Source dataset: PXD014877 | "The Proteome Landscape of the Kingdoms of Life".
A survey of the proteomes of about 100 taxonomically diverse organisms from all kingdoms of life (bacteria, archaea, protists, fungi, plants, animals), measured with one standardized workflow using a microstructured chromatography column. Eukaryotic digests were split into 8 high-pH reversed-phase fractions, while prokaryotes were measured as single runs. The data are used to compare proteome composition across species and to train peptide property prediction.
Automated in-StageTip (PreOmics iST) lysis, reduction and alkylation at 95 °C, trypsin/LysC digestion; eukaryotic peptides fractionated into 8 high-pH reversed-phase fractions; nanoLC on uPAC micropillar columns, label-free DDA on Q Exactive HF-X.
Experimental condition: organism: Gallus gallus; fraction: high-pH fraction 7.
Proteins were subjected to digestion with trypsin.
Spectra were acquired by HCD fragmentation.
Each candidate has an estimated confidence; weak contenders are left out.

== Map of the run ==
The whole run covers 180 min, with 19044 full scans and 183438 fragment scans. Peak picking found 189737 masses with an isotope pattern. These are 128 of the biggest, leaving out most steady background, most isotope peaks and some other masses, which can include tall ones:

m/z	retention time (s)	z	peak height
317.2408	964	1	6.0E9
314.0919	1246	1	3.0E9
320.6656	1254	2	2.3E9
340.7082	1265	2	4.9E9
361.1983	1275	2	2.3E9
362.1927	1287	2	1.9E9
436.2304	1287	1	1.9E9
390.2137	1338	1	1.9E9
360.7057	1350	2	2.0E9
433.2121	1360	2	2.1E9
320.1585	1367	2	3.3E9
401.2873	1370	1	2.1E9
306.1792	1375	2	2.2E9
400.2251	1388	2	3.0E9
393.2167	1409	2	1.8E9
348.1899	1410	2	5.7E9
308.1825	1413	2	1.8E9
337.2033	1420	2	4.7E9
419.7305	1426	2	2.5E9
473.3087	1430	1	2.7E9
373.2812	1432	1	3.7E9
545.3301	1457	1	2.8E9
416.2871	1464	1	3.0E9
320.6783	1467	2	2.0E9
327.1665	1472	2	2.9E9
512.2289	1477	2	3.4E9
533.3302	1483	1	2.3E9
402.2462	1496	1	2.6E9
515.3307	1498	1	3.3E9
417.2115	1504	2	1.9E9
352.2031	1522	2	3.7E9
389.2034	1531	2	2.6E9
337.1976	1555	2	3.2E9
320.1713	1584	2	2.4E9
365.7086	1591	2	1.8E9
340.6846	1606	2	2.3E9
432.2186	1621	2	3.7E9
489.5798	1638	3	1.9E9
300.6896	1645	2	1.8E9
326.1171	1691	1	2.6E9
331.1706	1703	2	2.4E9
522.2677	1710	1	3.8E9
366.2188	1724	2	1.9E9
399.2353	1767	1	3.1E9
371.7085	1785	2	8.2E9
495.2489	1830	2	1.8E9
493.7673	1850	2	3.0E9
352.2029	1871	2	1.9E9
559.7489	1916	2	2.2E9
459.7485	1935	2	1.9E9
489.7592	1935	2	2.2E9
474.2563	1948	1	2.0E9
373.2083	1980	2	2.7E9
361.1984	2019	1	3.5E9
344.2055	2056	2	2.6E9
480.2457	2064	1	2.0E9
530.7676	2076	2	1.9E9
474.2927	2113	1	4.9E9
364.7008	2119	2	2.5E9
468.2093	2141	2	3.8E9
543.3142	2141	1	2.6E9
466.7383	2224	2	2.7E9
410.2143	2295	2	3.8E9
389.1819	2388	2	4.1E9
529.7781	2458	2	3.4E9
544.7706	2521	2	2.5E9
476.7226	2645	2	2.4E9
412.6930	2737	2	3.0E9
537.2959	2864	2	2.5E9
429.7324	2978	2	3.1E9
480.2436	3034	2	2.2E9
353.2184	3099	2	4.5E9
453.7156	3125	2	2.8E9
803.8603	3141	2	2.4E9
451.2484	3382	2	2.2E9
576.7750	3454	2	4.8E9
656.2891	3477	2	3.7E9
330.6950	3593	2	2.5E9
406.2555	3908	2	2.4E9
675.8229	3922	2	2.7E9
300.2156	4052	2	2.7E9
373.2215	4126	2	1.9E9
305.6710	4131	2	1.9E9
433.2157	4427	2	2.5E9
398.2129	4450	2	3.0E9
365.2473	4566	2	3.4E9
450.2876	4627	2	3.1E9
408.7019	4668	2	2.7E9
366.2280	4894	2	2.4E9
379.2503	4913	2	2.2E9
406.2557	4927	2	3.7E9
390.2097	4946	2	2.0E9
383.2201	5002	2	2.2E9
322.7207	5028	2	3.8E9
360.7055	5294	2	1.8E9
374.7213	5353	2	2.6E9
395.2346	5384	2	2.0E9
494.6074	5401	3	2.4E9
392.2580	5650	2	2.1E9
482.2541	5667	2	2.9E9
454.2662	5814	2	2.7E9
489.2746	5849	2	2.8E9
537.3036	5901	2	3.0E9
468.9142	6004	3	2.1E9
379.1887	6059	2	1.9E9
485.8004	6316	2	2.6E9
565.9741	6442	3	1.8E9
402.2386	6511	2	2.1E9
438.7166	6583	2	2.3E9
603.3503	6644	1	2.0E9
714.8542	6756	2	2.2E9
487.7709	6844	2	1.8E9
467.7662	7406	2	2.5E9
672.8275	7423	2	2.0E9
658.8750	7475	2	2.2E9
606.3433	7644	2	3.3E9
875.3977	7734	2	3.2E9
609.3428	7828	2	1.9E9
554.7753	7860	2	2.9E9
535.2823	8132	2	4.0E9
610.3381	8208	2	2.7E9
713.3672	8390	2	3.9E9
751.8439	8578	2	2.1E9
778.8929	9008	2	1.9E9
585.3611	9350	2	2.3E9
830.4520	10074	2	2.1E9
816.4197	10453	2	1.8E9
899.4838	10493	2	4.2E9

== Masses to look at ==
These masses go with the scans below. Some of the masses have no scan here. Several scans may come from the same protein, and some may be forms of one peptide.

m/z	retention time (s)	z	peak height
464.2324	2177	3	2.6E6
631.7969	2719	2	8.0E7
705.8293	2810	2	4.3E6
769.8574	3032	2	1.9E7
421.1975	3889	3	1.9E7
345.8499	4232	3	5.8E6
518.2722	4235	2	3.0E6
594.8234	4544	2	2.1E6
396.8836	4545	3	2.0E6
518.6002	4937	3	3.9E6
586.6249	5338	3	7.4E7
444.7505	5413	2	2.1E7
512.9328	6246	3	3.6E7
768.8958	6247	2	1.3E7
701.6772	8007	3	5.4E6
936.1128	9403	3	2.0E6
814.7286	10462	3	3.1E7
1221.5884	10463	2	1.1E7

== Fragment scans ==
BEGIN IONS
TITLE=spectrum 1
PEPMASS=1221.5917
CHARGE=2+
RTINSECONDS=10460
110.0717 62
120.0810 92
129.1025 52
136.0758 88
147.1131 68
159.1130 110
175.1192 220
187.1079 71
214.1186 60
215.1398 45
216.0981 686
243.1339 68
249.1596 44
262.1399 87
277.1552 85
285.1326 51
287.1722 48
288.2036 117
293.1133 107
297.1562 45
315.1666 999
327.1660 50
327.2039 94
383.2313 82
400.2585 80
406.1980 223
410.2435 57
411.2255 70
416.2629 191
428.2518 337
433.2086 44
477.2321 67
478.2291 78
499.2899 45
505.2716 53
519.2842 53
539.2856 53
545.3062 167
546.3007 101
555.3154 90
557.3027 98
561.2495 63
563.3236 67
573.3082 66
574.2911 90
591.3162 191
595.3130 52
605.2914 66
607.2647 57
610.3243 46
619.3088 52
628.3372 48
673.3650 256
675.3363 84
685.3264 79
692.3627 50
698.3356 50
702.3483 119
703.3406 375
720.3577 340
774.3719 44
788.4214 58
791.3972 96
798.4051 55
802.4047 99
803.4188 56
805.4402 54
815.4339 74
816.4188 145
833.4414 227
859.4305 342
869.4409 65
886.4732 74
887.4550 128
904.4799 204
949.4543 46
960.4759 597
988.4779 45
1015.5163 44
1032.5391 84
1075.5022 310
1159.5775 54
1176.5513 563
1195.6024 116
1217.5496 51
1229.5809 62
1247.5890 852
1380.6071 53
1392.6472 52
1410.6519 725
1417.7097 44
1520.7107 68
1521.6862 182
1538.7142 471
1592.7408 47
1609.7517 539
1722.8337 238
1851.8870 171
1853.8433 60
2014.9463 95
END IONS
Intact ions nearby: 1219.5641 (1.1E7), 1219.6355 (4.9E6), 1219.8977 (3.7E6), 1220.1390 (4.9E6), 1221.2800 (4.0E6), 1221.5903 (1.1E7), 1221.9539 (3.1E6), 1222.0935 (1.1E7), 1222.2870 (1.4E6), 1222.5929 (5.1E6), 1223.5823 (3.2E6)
Putative IDs:
  TNVLYELAQYATDTGEQEQLR (almost certain)
Source protein: NADPH--cytochrome P450 reductase (POR, A0A8V1AN06)
Ion assignments:
ion	m/z
y(1)	175.1192
y(2)	288.2036
y(3)	416.2629
y(4)	545.3062
y(5)	673.3650
y(6)	802.4047
y(7)	859.4305
y(8)	960.4759
y(9)	1075.5022
y(10)	1176.5513
y(11)	1247.5890
y(12)	1410.6519
y(13)	1538.7142
y(14)	1609.7517
y(15)	1722.8337
y(16)	1851.8870
y(17)	2014.9463
b(2)	216.0981
b(3)	315.1666
b(4)	428.2518
b(5)	591.3162
b(6)	720.3577
b(7)	833.4414
b(8)	904.4799
b(9)	1032.5391
b(10)	1195.6024
y(11)-H2O	1229.5809
y(12)-H2O	1392.6472
y(13)-H2O	1520.7107
y(13)-NH3	1521.6862
b(3)-H2O	297.1562
b(4)-H2O	410.2435
b(4)-NH3	411.2255
b(5)-H2O	573.3082
b(5)-NH3	574.2911
b(6)-H2O	702.3483
b(7)-H2O	815.4339
b(7)-NH3	816.4188
b(8)-H2O	886.4732
b(8)-NH3	887.4550
b(9)-NH3	1015.5163
a(3)	287.1722
a(4)	400.2585
a(5)	563.3236
a(6)	692.3627
internal NV	214.1186
internal EL-CO	215.1398
internal EL	243.1339
internal LY-CO	249.1596
internal LY	277.1552
internal YE	293.1133
internal NVL	327.2039
internal LYE	406.1980
internal YELA	477.2321
internal LYEL	519.2842
Imm-Y	136.0758

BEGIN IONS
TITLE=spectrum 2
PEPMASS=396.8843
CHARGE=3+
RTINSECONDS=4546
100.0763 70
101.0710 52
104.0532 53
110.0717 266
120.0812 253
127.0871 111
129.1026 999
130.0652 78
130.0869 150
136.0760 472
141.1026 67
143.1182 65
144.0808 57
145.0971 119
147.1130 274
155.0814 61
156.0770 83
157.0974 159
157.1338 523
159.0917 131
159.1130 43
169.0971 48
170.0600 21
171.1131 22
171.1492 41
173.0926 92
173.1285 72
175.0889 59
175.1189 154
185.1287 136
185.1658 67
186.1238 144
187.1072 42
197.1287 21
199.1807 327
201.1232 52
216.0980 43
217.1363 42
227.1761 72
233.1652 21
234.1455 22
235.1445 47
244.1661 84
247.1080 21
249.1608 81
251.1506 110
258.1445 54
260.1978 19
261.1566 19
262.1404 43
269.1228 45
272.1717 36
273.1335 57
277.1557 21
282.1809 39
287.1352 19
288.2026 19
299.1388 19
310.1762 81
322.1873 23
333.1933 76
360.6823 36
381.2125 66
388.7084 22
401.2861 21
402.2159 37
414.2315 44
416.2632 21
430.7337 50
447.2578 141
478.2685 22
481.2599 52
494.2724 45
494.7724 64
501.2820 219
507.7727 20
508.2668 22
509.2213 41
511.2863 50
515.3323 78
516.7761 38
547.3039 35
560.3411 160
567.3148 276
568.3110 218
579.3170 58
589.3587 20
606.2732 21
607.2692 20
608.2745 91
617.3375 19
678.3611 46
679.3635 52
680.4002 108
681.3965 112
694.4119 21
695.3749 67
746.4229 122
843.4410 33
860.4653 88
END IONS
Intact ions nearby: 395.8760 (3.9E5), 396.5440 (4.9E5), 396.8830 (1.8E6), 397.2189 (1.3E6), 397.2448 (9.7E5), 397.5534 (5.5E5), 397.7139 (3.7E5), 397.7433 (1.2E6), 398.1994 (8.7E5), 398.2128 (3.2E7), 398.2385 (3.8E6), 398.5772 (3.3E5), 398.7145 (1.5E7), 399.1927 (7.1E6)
Putative IDs:
  GVATNWLK[+57.0215]DK (more likely than not)
Source protein: NADPH--cytochrome P450 reductase (POR, A0A8V1AN06), if the peptide is right
Ion assignments:
ion	m/z
y(1)	147.1130
y(2)	262.1404
y(3)	447.2578
y(4)	560.3411
y(5)	746.4229
y(6)	860.4653
y(6)^2+	430.7337
y(7)^2+	481.2599
y(8)^2+	516.7761
b(2)	157.0974
y(1)-NH3	130.0869
y(6)-NH3	843.4410
y(8)-H2O^2+	507.7727
y(8)-NH3^2+	508.2668
a(2)	129.1026
internal ATN-H2O	269.1228
internal ATN	287.1352
Imm-W	159.0917

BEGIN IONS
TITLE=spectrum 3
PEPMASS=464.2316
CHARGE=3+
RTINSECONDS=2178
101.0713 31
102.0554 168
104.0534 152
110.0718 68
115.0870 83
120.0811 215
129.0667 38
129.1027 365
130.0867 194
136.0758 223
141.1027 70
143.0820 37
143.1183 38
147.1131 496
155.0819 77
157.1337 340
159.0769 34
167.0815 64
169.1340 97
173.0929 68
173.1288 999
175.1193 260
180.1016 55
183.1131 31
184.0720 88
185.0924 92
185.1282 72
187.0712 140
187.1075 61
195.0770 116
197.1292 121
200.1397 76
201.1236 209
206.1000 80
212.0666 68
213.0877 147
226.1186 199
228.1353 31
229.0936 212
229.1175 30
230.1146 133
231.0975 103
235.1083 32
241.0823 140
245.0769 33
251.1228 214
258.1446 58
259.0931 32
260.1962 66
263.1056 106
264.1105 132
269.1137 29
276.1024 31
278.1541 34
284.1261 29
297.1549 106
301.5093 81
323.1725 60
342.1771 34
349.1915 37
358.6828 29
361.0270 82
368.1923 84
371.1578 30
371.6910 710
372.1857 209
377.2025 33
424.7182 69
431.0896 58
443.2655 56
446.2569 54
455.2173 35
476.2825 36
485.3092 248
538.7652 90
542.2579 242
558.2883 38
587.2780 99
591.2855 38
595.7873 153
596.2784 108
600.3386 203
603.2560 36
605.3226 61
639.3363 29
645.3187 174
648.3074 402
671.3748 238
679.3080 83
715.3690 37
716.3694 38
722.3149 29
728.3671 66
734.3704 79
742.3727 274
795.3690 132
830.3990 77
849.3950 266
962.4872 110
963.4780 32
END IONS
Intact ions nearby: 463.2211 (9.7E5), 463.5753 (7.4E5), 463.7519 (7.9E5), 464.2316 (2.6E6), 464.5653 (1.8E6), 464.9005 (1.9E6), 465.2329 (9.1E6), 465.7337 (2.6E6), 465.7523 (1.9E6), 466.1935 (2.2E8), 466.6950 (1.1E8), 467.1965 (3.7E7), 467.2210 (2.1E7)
Putative IDs:
  SLNNLDEESNKK (almost certain)
Source protein: NADPH--cytochrome P450 reductase (POR, A0A8V1AN06)
Ion assignments:
ion	m/z
y(1)	147.1131
y(4)	476.2825
y(5)	605.3226
y(6)	734.3704
y(7)	849.3950
y(8)	962.4872
y(9)^2+	538.7652
y(10)^2+	595.7873
b(2)	201.1236
y(1)-H2O	129.1027
y(1)-NH3	130.0867
y(6)-H2O^2+	358.6828
y(10)-NH3^2+	587.2780
b(2)-H2O	183.1131
b(3)-H2O	297.1549
a(2)	173.1288
internal LNN	342.1771
Imm-E	102.0554

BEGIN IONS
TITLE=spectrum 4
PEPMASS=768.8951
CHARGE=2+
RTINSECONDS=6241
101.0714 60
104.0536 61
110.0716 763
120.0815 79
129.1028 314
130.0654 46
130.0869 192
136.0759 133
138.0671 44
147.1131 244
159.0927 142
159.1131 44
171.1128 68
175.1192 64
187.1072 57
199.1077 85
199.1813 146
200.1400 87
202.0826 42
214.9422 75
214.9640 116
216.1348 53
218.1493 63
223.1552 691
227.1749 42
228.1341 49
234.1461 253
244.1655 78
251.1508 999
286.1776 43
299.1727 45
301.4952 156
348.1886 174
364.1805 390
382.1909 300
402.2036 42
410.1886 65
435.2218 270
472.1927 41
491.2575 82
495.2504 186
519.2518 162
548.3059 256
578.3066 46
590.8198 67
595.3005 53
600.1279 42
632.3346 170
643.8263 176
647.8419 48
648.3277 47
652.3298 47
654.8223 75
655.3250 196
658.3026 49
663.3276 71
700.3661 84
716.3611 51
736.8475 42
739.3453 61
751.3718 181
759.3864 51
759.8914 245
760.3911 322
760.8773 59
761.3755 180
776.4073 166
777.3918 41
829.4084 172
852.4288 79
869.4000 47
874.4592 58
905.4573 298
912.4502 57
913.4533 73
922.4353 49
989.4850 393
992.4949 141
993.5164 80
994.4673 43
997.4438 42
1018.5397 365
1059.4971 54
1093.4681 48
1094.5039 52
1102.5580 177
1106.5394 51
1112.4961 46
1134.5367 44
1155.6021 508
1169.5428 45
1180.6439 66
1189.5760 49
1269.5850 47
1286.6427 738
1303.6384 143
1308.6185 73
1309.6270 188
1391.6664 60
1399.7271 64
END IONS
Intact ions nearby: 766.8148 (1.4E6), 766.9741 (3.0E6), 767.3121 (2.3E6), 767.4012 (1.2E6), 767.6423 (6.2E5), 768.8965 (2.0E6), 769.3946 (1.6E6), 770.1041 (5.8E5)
Putative IDs:
  HLMHLELDISNSK (almost certain)
Source protein: NADPH--cytochrome P450 reductase (POR, A0A8V1AN06)
Ion assignments:
ion	m/z
y(1)	147.1131
y(2)	234.1461
y(3)	348.1886
y(4)	435.2218
y(5)	548.3059
y(6)	663.3276
y(7)	776.4073
y(8)	905.4573
y(9)	1018.5397
y(10)	1155.6021
y(10)^2+	578.3066
y(11)	1286.6427
y(11)^2+	643.8263
y(12)	1399.7271
y(12)^2+	700.3661
b(2)	251.1508
b(3)	382.1909
b(4)	519.2518
b(5)	632.3346
b(6)	761.3755
b(7)	874.4592
b(8)	989.4850
b(8)^2+	495.2504
b(9)	1102.5580
b(10)^2+	595.3005
b(11)	1303.6384
b(11)^2+	652.3298
y(1)-H2O	129.1028
y(1)-NH3	130.0869
y(2)-H2O	216.1348
y(7)-NH3	759.3864
b(3)-H2O	364.1805
a(2)	223.1552
a(4)	491.2575
p-H2O^2+	759.8914
p-NH3^2+	760.3911
internal SN	202.0826
Imm-M	104.0536
Imm-H	110.0716

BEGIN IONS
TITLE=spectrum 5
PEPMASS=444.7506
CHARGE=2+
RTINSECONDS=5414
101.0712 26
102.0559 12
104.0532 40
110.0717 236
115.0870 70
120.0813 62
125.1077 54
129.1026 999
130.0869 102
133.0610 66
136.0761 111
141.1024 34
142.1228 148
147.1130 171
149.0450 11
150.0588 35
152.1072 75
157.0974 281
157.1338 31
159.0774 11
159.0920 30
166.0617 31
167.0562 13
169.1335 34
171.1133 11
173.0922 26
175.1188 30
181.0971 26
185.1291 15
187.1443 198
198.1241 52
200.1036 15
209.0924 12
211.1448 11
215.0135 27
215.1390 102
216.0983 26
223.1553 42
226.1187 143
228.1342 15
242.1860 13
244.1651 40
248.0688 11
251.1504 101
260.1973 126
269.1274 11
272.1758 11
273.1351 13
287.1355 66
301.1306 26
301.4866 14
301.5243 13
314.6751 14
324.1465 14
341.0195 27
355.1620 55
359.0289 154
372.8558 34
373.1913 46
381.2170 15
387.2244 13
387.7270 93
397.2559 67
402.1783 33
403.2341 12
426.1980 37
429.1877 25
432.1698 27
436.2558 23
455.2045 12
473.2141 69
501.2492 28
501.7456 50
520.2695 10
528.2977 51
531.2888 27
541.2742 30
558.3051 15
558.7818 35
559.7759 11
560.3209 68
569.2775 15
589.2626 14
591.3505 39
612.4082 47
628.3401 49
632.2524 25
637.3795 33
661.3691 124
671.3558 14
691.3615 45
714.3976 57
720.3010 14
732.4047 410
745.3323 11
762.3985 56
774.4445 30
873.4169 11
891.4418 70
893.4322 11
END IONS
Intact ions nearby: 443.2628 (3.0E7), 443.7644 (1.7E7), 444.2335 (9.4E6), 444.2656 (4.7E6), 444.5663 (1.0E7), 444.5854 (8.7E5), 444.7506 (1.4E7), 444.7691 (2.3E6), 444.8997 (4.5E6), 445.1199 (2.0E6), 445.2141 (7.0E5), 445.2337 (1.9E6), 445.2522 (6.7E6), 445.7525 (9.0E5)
Putative IDs:
  GVATNWLK (almost certain)
Source protein: NADPH--cytochrome P450 reductase (POR, A0A8V1AN06)
Ion assignments:
ion	m/z
y(1)	147.1130
y(2)	260.1973
y(4)	560.3209
y(5)	661.3691
y(6)	732.4047
b(2)	157.0974
b(3)	228.1342
y(1)-NH3	130.0869
y(2)-H2O	242.1860
y(6)-H2O	714.3976
b(5)-NH3	426.1980
a(2)	129.1026
internal VA	171.1133
internal AT	173.0922
internal TN	216.0983
internal ATN-H2O	269.1274
internal NW-CO	273.1351
internal ATN	287.1355
internal NW	301.1306
internal TNW	402.1783
internal ATNW	473.2141
Imm-W	159.0920

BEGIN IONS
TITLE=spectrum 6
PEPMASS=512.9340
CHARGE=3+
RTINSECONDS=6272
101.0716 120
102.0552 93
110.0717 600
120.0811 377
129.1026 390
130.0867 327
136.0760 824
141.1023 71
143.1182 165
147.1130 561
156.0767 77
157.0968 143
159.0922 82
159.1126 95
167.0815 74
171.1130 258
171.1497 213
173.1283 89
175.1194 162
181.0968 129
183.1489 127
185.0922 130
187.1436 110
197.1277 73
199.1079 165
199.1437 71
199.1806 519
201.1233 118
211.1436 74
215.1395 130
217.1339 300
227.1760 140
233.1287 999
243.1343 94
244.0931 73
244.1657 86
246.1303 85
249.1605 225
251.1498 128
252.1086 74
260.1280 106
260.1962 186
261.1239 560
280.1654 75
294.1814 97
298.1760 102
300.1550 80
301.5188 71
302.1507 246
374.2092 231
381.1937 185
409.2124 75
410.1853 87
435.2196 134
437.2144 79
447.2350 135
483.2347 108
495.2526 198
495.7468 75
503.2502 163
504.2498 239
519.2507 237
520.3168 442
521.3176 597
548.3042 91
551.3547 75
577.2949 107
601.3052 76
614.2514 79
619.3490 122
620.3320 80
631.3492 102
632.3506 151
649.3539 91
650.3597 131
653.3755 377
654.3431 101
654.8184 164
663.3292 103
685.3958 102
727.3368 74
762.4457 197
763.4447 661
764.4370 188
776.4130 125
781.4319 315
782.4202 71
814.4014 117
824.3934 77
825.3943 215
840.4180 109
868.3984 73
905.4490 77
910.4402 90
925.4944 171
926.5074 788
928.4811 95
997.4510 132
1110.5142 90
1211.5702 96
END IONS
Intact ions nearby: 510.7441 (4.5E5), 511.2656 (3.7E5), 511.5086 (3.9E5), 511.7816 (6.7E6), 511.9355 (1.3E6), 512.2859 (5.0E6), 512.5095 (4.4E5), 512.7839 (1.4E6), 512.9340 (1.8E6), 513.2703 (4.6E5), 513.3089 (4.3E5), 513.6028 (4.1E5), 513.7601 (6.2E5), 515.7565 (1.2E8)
The same neutral mass as scan 4, at another charge. Recurring here: scan 4's b(4), b(8)^2+, y(1), y(4), y(5), y(6), y(7) and y(8).
Putative IDs:
  HLMHLELDISNSK (almost certain)
Source protein: NADPH--cytochrome P450 reductase (POR, A0A8V1AN06)
Ion assignments:
ion	m/z
y(1)	147.1130
y(4)	435.2196
y(5)	548.3042
y(6)	663.3292
y(7)	776.4130
y(8)	905.4490
b(2)	251.1498
b(4)	519.2507
b(4)^2+	260.1280
b(6)^2+	381.1937
b(8)^2+	495.2526
y(1)-H2O	129.1026
y(1)-NH3	130.0867
Imm-E	102.0552
Imm-H	110.0717

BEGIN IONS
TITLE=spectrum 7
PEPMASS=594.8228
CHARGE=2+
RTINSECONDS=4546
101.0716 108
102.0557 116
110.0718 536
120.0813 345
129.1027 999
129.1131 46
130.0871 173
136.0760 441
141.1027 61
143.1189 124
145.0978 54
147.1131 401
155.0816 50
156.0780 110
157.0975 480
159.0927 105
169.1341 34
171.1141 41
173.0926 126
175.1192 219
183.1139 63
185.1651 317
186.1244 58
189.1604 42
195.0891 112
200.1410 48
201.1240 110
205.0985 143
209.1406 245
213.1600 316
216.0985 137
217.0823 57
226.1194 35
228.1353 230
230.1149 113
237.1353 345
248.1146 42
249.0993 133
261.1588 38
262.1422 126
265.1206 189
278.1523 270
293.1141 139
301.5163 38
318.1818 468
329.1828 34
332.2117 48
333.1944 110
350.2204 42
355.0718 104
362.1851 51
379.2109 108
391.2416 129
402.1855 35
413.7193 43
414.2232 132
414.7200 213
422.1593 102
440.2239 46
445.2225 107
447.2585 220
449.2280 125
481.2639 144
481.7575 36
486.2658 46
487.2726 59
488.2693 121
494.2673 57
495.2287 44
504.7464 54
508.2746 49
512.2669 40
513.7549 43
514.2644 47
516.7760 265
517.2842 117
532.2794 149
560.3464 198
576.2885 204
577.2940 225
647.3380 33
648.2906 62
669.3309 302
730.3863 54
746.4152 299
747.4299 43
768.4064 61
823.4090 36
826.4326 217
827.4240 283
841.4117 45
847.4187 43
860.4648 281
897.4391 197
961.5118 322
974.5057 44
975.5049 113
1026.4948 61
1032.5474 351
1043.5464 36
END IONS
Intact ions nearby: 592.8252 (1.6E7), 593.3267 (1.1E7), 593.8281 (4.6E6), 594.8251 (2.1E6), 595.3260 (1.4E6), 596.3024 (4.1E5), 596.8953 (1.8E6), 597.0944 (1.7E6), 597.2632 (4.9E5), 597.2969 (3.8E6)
Against scan 5, the neutral mass is about 300.14 Da heavier. Recurring here: that scan's b(2), b(3) and y(1). Shifted by that mass: that scan's y(2) to 560.3464 (y(4) here), y(4) to 860.4648 (y(6) here), y(5) to 961.5118 (y(7) here), y(6) to 1032.5474 (y(8) here).
Putative IDs:
  GVATNWLK[+57.0215]DK (more likely than not)
Source protein: NADPH--cytochrome P450 reductase (POR, A0A8V1AN06), if the peptide is right
Ion assignments:
ion	m/z
y(1)	147.1131
y(2)	262.1422
y(3)	447.2585
y(4)	560.3464
y(5)	746.4152
y(6)	860.4648
y(7)	961.5118
y(7)^2+	481.2639
y(8)	1032.5474
y(8)^2+	516.7760
b(2)	157.0975
b(3)	228.1353
b(4)	329.1828
y(1)-NH3	130.0871
a(2)	129.1027
a(3)	200.1410
Imm-W	159.0927

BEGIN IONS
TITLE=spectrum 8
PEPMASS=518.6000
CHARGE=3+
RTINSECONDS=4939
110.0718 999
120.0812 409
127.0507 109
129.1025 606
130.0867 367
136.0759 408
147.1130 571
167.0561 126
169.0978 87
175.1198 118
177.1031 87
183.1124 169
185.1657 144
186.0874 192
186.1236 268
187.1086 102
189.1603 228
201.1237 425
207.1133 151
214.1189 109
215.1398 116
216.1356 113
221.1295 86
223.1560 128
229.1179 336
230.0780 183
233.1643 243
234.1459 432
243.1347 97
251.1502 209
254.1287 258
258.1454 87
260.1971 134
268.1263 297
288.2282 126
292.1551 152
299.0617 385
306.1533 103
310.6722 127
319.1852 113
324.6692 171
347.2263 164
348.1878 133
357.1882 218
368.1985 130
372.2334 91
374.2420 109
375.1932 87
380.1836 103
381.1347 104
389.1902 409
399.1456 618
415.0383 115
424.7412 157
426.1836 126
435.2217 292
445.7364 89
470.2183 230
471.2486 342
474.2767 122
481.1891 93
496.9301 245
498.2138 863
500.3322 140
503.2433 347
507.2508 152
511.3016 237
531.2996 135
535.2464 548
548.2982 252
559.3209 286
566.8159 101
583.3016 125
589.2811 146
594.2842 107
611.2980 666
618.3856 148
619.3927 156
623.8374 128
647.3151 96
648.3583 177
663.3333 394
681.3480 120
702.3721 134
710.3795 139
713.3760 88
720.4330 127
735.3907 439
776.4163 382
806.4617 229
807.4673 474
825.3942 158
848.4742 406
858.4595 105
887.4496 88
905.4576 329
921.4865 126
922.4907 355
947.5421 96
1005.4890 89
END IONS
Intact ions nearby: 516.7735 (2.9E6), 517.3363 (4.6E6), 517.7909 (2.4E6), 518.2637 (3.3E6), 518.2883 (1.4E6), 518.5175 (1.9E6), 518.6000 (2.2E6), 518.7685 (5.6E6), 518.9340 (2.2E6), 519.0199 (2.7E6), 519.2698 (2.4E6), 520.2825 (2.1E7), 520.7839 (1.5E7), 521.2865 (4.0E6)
Putative IDs:
  HLM[+15.9949]HLELDISNSK with an M+1 precursor (almost certain)
Source protein: NADPH--cytochrome P450 reductase (POR, A0A8V1AN06)
Ion assignments:
ion	m/z
y(1)	147.1130
y(2)	234.1459
y(3)	348.1878
y(4)	435.2217
y(5)	548.2982
y(6)	663.3333
y(7)	776.4163
y(8)	905.4576
b(2)	251.1502
b(4)	535.2464
b(4)^2+	268.1263
b(5)^2+	324.6692
b(6)^2+	389.1902
b(7)^2+	445.7364
b(8)	1005.4890
b(8)^2+	503.2433
y(1)-H2O	129.1025
y(1)-NH3	130.0867
y(2)-H2O	216.1356
y(8)-H2O	887.4496
b(4)-CH4SO	471.2486
b(6)-CH4SO	713.3760
b(6)-H2O^2+	380.1836
a(2)	223.1560
a(4)	507.2508
p-CH4SO^3+	496.9301
Imm-H	110.0718

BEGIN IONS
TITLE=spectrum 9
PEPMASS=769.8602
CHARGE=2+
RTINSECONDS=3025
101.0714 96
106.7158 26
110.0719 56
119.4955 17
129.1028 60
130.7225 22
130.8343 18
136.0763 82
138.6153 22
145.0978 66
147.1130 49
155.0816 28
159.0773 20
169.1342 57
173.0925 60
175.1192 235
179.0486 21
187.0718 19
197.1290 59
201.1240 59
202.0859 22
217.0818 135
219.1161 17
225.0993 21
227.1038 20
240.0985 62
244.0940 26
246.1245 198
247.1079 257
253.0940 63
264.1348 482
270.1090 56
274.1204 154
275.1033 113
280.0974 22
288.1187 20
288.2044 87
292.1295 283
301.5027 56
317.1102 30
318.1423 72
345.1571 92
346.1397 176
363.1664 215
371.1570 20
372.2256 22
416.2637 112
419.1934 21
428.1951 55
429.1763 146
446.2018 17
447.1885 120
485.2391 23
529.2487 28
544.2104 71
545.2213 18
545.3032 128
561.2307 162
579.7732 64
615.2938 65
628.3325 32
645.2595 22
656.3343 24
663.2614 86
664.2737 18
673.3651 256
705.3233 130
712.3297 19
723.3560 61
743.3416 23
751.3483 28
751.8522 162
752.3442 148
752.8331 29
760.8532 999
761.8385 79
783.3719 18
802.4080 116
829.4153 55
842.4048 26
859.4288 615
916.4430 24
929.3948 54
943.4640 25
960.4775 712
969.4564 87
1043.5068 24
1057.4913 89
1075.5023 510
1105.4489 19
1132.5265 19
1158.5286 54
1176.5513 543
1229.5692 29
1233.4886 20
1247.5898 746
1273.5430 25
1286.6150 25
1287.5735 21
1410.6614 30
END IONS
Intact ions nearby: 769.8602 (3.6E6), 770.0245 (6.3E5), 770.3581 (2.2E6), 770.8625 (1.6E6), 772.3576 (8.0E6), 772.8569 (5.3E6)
Compared with scan 1, the neutral mass is about 903.46 Da lighter. Recurring here: scan 1's y(5), y(6), y(7), y(8), y(9), y(10), y(11) and y(12).
Putative IDs:
  QYATDTGEQEQLR (almost certain)
Source protein: NADPH--cytochrome P450 reductase (POR, A0A8V1AN06)
Ion assignments:
ion	m/z
y(1)	175.1192
y(2)	288.2044
y(3)	416.2637
y(4)	545.3032
y(5)	673.3651
y(6)	802.4080
y(7)	859.4288
y(8)	960.4775
y(9)	1075.5023
y(10)	1176.5513
y(11)	1247.5898
y(12)	1410.6614
b(2)	292.1295
b(3)	363.1664
y(5)-NH3	656.3343
y(7)-NH3	842.4048
y(9)-H2O	1057.4913
y(9)-H2O^2+	529.2487
y(10)-H2O^2+	579.7732
y(11)-H2O	1229.5692
y(11)-H2O^2+	615.2938
b(2)-H2O	274.1204
b(2)-NH3	275.1033
b(3)-H2O	345.1571
b(3)-NH3	346.1397
b(4)-H2O	446.2018
b(4)-NH3	447.1885
b(5)-H2O	561.2307
b(6)-NH3	663.2614
b(10)-H2O	1105.4489
a(1)	101.0714
a(2)	264.1348
p-H2O^2+	760.8532
internal AT-CO	145.0978
internal AT-H2O	155.0816
internal TG	159.0773
internal AT	173.0925
internal GE	187.0718
internal TD	217.0818
internal ATD-H2O	270.1090
internal ATD	288.1187
Imm-Y	136.0763

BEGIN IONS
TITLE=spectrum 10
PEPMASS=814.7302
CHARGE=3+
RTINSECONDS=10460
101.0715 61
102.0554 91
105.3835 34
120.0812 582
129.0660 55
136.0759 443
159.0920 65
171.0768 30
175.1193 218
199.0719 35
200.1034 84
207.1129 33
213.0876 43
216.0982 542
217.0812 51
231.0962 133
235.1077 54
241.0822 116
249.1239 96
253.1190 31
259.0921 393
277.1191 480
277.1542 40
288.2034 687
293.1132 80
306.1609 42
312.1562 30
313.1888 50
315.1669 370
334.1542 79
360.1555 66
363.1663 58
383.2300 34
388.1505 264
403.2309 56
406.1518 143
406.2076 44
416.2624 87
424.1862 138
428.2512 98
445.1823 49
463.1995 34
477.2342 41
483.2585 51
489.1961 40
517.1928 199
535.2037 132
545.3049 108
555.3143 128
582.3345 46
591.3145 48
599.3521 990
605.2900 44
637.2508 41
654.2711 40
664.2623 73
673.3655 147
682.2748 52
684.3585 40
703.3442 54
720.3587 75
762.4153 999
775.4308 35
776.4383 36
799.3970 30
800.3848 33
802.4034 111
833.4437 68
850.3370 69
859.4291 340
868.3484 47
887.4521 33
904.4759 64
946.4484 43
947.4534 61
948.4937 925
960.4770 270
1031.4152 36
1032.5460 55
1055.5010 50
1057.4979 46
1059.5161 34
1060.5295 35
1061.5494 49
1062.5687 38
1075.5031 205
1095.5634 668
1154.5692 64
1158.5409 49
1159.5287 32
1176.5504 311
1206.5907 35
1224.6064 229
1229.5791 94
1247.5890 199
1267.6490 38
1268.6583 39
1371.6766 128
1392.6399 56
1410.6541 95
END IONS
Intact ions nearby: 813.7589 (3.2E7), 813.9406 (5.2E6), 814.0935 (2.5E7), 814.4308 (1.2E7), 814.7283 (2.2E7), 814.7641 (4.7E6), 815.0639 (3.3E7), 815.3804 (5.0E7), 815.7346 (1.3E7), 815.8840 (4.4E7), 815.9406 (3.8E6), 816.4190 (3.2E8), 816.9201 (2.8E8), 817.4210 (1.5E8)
The same neutral mass as scan 1, at another charge and at about the same time. The peaks in common include that scan's y(5), y(6), y(7), y(8), y(9), y(10), y(11) and y(12).
Putative IDs:
  TNVLYELAQYATDTGEQEQLR (almost certain)
Source protein: NADPH--cytochrome P450 reductase (POR, A0A8V1AN06)
Ion assignments:
ion	m/z
y(1)	175.1193
y(2)	288.2034
y(3)	416.2624
y(4)	545.3049
y(5)	673.3655
y(6)	802.4034
y(7)	859.4291
y(8)	960.4770
y(9)	1075.5031
y(10)	1176.5504
y(11)	1247.5890
y(12)	1410.6541
b(2)	216.0982
b(3)	315.1669
b(4)	428.2512
b(5)	591.3145
b(6)	720.3587
b(7)	833.4437
b(8)	904.4759
b(9)	1032.5460
y(9)-H2O	1057.4979
y(10)-H2O	1158.5409
y(10)-NH3	1159.5287
y(11)-H2O	1229.5791
y(12)-H2O	1392.6399
y(18)-H2O^2+	1055.5010
b(2)-NH3	199.0719
b(8)-NH3	887.4521
internal LAQ	313.1888
internal AQY	363.1663
internal YELA	477.2342
Imm-Q	101.0715
Imm-E	102.0554
Imm-Y	136.0759
Probably mixed in: EEFEFWYPVDLR (2+, m/z 815.38): b(2) 259.0921, y(3) 403.2309, b(4) 535.2037, y(5) 599.3521, b(5) 682.2748, y(6) 762.4153, b(6) 868.3484, y(7) 948.4937, b(7) 1031.4152, y(8) 1095.5634, y(9) 1224.6064, y(10) 1371.6766

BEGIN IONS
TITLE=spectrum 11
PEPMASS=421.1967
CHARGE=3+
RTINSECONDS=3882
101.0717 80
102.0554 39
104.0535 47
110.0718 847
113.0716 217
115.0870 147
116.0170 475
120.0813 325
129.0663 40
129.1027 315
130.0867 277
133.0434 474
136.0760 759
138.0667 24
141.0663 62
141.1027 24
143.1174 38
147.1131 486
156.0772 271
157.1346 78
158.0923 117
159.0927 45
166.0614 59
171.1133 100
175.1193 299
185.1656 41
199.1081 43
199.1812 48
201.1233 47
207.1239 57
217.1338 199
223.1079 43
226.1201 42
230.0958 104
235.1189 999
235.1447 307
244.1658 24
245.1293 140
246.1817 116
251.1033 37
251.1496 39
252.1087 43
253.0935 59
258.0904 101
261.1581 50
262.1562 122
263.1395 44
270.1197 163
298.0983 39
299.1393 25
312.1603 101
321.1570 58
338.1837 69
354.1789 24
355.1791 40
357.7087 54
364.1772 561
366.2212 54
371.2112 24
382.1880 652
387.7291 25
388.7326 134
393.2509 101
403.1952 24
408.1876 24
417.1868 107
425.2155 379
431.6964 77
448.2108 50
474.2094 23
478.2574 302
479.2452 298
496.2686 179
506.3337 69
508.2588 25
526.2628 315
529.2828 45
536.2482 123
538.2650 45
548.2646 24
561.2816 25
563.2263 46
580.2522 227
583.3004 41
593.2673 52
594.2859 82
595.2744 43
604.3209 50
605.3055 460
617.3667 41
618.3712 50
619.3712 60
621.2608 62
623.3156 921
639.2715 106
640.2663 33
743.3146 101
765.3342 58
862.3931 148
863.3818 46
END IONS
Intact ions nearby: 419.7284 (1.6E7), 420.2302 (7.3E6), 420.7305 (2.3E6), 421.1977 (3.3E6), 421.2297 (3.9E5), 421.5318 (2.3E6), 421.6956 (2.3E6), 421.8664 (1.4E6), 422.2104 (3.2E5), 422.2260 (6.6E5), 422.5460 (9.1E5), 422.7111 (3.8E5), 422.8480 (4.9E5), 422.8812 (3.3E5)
Putative IDs:
  HPFPC[+57.0215]PTSYR (almost certain)
Source protein: NADPH--cytochrome P450 reductase (POR, A0A8V1AN06)
Ion assignments:
ion	m/z
y(1)	175.1193
y(2)	338.1837
y(3)	425.2155
y(4)	526.2628
y(5)	623.3156
y(5)^2+	312.1603
b(2)	235.1189
b(3)	382.1880
b(4)	479.2452
b(5)	639.2715
y(1)-NH3	158.0923
y(2)-NH3	321.1570
y(3)-NH3	408.1876
y(5)-H2O	605.3055
y(6)-H2O	765.3342
y(7)-H2O	862.3931
y(7)-H2O^2+	431.6964
b(3)-H2O	364.1772
b(5)-H2O	621.2608
a(2)	207.1239
internal PT-CO	171.1133
internal PT	199.1081
internal PF-CO	217.1338
internal SY-CO	223.1079
internal PC[+57.0215]-CO	230.0958
internal PF	245.1293
internal SY	251.1033
internal PC[+57.0215]	258.0904
Imm-H	110.0718
Imm-F	120.0813
Imm-C(cam)	133.0434
Imm-Y	136.0760

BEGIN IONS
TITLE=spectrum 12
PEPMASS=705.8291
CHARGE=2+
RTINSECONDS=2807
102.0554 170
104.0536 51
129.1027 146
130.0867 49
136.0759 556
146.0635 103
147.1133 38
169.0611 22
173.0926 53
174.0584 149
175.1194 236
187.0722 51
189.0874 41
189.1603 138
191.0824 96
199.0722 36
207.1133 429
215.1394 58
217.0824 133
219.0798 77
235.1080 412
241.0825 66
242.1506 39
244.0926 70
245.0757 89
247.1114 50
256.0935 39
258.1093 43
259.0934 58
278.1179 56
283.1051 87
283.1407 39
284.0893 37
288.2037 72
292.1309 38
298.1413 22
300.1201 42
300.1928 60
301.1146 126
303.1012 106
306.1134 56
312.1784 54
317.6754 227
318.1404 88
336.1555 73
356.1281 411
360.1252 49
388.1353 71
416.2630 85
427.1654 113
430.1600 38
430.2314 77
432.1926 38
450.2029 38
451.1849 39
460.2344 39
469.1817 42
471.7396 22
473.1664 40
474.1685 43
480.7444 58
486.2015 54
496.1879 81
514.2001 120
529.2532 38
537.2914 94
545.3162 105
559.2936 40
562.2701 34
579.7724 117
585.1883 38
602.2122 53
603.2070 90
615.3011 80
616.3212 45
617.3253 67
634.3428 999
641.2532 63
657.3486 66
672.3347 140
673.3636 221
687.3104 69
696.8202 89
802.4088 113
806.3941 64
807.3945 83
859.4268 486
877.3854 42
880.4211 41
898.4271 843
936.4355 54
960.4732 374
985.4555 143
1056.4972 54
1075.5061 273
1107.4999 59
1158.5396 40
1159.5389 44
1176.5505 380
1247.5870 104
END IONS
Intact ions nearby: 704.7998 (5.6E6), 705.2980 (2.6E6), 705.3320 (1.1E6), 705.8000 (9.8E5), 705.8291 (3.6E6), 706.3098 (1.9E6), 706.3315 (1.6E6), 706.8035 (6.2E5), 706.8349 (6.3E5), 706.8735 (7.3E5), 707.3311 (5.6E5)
Compared with scan 9, the neutral mass is about 128.06 Da lighter. The peaks in common include that scan's y(3), y(5), y(6), y(7), y(8), y(9), y(10) and y(11). Shifted by that mass: scan 9's b(3) to 235.1080 (b(2) here).
Putative IDs:
  YATDTGEQEQLR (almost certain)
Source protein: NADPH--cytochrome P450 reductase (POR, A0A8V1AN06)
Ion assignments:
ion	m/z
y(1)	175.1194
y(2)	288.2037
y(3)	416.2630
y(5)	673.3636
y(6)	802.4088
y(7)	859.4268
y(8)	960.4732
y(8)^2+	480.7444
y(9)	1075.5061
y(10)	1176.5505
y(11)	1247.5870
b(2)	235.1080
b(3)	336.1555
b(4)	451.1849
y(8)-H2O^2+	471.7396
y(9)-H2O^2+	529.2532
y(10)-H2O	1158.5396
y(10)-H2O^2+	579.7724
a(2)	207.1133
p-H2O^2+	696.8202
Imm-E	102.0554
Imm-Y	136.0759
y(10)-H2O iso1	1159.5389

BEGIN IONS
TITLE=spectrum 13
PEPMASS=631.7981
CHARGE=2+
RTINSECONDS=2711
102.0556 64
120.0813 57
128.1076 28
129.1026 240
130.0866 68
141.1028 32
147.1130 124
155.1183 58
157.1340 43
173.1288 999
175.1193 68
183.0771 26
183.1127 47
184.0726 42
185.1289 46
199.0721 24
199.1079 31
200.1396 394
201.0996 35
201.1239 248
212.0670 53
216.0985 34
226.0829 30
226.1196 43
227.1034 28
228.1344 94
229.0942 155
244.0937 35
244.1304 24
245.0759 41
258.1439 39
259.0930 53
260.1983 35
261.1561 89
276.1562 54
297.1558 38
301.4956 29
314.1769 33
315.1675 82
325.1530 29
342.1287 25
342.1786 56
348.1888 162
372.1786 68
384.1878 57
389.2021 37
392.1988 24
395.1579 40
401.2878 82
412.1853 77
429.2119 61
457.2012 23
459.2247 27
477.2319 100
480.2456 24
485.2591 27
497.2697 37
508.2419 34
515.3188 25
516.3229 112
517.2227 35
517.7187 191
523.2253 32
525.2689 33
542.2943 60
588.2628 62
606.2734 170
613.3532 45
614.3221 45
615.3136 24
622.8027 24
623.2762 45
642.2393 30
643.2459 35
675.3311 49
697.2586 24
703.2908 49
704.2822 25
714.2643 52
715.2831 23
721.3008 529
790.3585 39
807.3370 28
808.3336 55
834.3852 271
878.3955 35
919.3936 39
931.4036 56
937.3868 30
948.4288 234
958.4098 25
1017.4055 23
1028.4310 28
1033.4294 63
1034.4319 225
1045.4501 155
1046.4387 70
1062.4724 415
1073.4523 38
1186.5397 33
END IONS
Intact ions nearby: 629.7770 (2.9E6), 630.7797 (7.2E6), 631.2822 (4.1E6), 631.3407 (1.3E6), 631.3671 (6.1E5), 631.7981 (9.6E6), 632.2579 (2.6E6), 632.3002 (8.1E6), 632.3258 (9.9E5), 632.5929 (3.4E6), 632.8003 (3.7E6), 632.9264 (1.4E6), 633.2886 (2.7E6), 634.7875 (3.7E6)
Relative to scan 3, the neutral mass is about 128.09 Da lighter. The peaks in common include that scan's b(2) and y(1). Moved by the same mass: that scan's y(4) to 348.1888 (y(3) here), y(5) to 477.2319 (y(4) here), y(6) to 606.2734 (y(5) here), y(7) to 721.3008 (y(6) here), y(8) to 834.3852 (y(7) here).
Putative IDs:
  SLNNLDEESNK (almost certain)
Source protein: NADPH--cytochrome P450 reductase (POR, A0A8V1AN06)
Ion assignments:
ion	m/z
y(1)	147.1130
y(2)	261.1561
y(3)	348.1888
y(4)	477.2319
y(5)	606.2734
y(6)	721.3008
y(7)	834.3852
y(8)	948.4288
y(9)	1062.4724
b(2)	201.1239
b(3)	315.1675
b(4)	429.2119
b(5)	542.2943
y(1)-H2O	129.1026
y(1)-NH3	130.0866
y(2)-NH3	244.1304
y(4)-H2O	459.2247
y(5)-H2O	588.2628
y(6)-H2O	703.2908
y(8)-NH3	931.4036
y(9)-NH3	1045.4501
y(9)-NH3^2+	523.2253
b(2)-H2O	183.1127
b(3)-H2O	297.1558
b(4)-NH3	412.1853
b(5)-NH3	525.2689
a(2)	173.1288
internal LN-CO	200.1396
internal NN-CO	201.0996
internal LN	228.1344
internal NN	229.0942
internal DE	245.0759
internal EE	259.0930
internal LNN	342.1786
Imm-E	102.0556

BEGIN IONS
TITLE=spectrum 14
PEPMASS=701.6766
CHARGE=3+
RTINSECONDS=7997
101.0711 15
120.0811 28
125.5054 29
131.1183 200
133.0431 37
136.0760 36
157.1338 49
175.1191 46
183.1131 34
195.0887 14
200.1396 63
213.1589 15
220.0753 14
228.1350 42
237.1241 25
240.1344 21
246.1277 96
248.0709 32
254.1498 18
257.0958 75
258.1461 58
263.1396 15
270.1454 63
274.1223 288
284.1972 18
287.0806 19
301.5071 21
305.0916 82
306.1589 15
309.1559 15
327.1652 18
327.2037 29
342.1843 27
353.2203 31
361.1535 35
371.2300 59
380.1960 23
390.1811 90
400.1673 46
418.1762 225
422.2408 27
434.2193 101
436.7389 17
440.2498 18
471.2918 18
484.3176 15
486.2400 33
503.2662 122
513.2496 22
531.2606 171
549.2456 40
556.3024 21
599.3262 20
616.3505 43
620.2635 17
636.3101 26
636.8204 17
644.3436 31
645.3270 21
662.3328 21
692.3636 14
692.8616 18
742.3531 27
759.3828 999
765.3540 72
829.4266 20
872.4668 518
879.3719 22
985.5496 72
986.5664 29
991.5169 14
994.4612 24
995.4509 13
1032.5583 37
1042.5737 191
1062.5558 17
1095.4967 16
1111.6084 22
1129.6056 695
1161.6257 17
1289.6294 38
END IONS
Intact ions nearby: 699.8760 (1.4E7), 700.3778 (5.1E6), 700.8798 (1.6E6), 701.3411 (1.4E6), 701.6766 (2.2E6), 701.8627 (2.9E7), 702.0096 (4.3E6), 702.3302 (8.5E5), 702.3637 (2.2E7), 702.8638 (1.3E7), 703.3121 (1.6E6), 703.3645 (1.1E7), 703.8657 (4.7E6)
Putative IDs:
  NIVVFYGSQTGTAEEFANR (more likely than not)
Source protein: NADPH--cytochrome P450 reductase (POR, A0A8V1AN06), if the peptide is right
Ion assignments:
ion	m/z
y(1)	175.1191
y(5)	636.3101
y(6)	765.3540
y(9)	994.4612
b(2)	228.1350
b(3)	327.2037
a(2)	200.1396
Imm-Q	101.0711
Imm-F	120.0811
Imm-Y	136.0760

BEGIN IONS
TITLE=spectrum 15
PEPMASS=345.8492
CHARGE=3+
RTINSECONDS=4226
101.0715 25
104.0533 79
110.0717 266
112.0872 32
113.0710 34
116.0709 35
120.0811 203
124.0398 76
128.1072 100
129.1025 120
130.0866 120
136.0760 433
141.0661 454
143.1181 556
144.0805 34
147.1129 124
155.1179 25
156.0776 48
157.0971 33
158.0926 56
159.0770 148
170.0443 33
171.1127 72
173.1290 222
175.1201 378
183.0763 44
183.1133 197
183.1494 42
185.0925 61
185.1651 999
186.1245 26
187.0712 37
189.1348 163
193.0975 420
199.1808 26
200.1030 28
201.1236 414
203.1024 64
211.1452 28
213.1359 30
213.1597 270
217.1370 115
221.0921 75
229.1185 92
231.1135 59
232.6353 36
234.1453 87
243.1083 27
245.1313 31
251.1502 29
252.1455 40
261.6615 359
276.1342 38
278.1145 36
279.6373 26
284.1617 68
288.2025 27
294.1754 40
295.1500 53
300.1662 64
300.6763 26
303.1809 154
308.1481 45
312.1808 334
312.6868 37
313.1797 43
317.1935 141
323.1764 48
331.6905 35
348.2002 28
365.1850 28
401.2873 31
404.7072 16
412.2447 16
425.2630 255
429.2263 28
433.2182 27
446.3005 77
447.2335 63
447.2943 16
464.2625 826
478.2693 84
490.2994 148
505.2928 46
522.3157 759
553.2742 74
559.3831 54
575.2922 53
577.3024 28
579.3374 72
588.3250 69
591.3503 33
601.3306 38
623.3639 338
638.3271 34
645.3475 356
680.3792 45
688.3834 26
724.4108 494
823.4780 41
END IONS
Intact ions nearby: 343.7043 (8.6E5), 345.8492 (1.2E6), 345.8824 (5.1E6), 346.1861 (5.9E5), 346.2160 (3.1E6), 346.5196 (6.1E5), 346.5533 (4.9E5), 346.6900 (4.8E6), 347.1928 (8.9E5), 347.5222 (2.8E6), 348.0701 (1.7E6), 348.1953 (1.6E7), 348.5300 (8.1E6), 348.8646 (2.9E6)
Putative IDs:
  GIGYGYLHR (almost certain)
Source protein: PDZ GRASP-type domain-containing protein (RCJMB04_12o17, Q5ZK65) (or a close relative)
Ion assignments:
ion	m/z
y(1)	175.1201
y(2)	312.1808
y(3)	425.2630
y(3)^2+	213.1359
y(4)	588.3250
y(5)	645.3475
y(5)^2+	323.1764
y(6)^2+	404.7072
y(7)^2+	433.2182
b(2)	171.1127
y(1)-NH3	158.0926
y(2)-NH3	295.1500
a(2)	143.1181
internal GYG	278.1145
Imm-H	110.0717
Imm-R-NH3	112.0872
Imm-Y	136.0760

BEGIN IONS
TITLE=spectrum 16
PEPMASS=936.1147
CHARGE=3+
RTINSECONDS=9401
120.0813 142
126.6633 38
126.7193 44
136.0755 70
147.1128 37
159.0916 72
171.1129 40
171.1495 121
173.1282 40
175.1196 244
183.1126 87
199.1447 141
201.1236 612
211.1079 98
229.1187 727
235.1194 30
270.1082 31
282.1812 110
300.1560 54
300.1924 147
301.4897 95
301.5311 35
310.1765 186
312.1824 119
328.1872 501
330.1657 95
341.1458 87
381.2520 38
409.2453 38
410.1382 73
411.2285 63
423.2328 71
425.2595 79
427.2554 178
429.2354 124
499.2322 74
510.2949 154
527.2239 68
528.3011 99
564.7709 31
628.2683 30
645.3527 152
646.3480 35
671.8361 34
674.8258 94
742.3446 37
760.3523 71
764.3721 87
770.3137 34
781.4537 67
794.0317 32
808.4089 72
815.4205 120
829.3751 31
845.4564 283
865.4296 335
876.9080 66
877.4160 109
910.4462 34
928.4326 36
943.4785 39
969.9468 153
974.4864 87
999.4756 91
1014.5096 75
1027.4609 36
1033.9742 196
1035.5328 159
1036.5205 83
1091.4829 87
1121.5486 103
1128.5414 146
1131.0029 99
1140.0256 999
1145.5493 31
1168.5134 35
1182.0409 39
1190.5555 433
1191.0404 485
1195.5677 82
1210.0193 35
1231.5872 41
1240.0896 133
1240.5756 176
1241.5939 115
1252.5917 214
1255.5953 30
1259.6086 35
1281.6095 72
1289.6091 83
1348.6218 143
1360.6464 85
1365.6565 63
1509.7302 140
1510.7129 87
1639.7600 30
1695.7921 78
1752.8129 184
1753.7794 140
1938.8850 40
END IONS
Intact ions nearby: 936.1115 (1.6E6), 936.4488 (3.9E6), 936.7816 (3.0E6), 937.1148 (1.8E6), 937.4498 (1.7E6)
Against scan 15, this peptide measures about 1770.80 Da heavier. Recurring here: scan 15's y(1), y(2), y(3) and y(5).
Putative IDs:
  EVVVTPN[+0.9840]GAWGGEGSLGC[+57.0215]GIGYGYLHR (almost certain)
Source protein: PDZ GRASP-type domain-containing protein (RCJMB04_12o17, Q5ZK65)
Ion assignments:
ion	m/z
y(1)	175.1196
y(2)	312.1824
y(3)	425.2595
y(5)	645.3527
y(6)	808.4089
y(7)	865.4296
y(9)	1035.5328
y(10)	1195.5677
y(11)	1252.5917
y(12)	1365.6565
y(14)	1509.7302
y(16)	1695.7921
y(17)	1752.8129
y(17)^2+	876.9080
y(18)	1938.8850
y(18)^2+	969.9468
y(20)^2+	1033.9742
y(21)^2+	1091.4829
y(22)^2+	1140.0256
y(23)^2+	1190.5555
y(24)^2+	1240.0896
y(25)^2+	1289.6091
b(2)	229.1187
b(3)	328.1872
b(4)	427.2554
b(5)	528.3011
y(12)-NH3	1348.6218
y(12)-NH3^2+	674.8258
y(22)-H2O^2+	1131.0029
y(23)-NH3^2+	1182.0409
y(24)-NH3^2+	1231.5872
b(2)-H2O	211.1079
b(3)-H2O	310.1765
b(4)-H2O	409.2453
b(5)-H2O	510.2949
b(10)-H2O	1036.5205
b(18)-H2O	1753.7794
a(2)	201.1236
a(3)	300.1924
internal LG	171.1129
internal VV-CO	171.1495
internal VV	199.1447
internal PN[+0.9840]G	270.1082
internal PN[+0.9840]GA	341.1458
internal PN[+0.9840]GAW	527.2239
Imm-Y	136.0755
Imm-W	159.0916
y(17)^2+ iso1	877.4160

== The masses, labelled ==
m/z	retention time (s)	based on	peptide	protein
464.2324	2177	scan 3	SLNNLDEESNKK	POR
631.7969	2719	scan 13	SLNNLDEESNK	POR
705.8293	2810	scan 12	YATDTGEQEQLR	POR
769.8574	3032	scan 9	QYATDTGEQEQLR	POR
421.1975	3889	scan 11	HPFPC[+57.0215]PTSYR	POR
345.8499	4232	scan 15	GIGYGYLHR	PDZ GRASP-type domain-containing protein (Q5ZK65) (or a close relative)
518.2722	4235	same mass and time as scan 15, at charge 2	GIGYGYLHR	PDZ GRASP-type domain-containing protein (Q5ZK65) (or a close relative)
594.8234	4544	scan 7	GVATNWLK[+57.0215]DK (uncertain)	POR, if the peptide is right
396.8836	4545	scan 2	GVATNWLK[+57.0215]DK (uncertain)	POR, if the peptide is right
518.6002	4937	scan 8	HLM[+15.9949]HLELDISNSK with an M+1 precursor	POR
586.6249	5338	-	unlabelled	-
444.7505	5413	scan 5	GVATNWLK	POR
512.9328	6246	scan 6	HLMHLELDISNSK	POR
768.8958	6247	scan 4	HLMHLELDISNSK	POR
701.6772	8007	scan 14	NIVVFYGSQTGTAEEFANR (uncertain)	POR, if the peptide is right
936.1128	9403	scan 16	EVVVTPN[+0.9840]GAWGGEGSLGC[+57.0215]GIGYGYLHR	PDZ GRASP-type domain-containing protein (Q5ZK65)
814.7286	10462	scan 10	TNVLYELAQYATDTGEQEQLR	POR
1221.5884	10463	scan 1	TNVLYELAQYATDTGEQEQLR	POR

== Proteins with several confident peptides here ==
- Scans 1, 3, 4, 5, 6, 8, 9, 10, 11, 12 and 13: 8 peptides of NADPH--cytochrome P450 reductase (POR, A0A8V1AN06). These scans cover residues 350-362, 398-419, 434-454 and 539-546 of its 728 residues. Scans 2, 7 and 14 may belong here too.
- Scans 15 and 16: 2 peptides of PDZ GRASP-type domain-containing protein (RCJMB04_12o17, Q5ZK65). These scans cover residues 175-201 of its 426 residues. 1 of the peptides could also come from a close relative.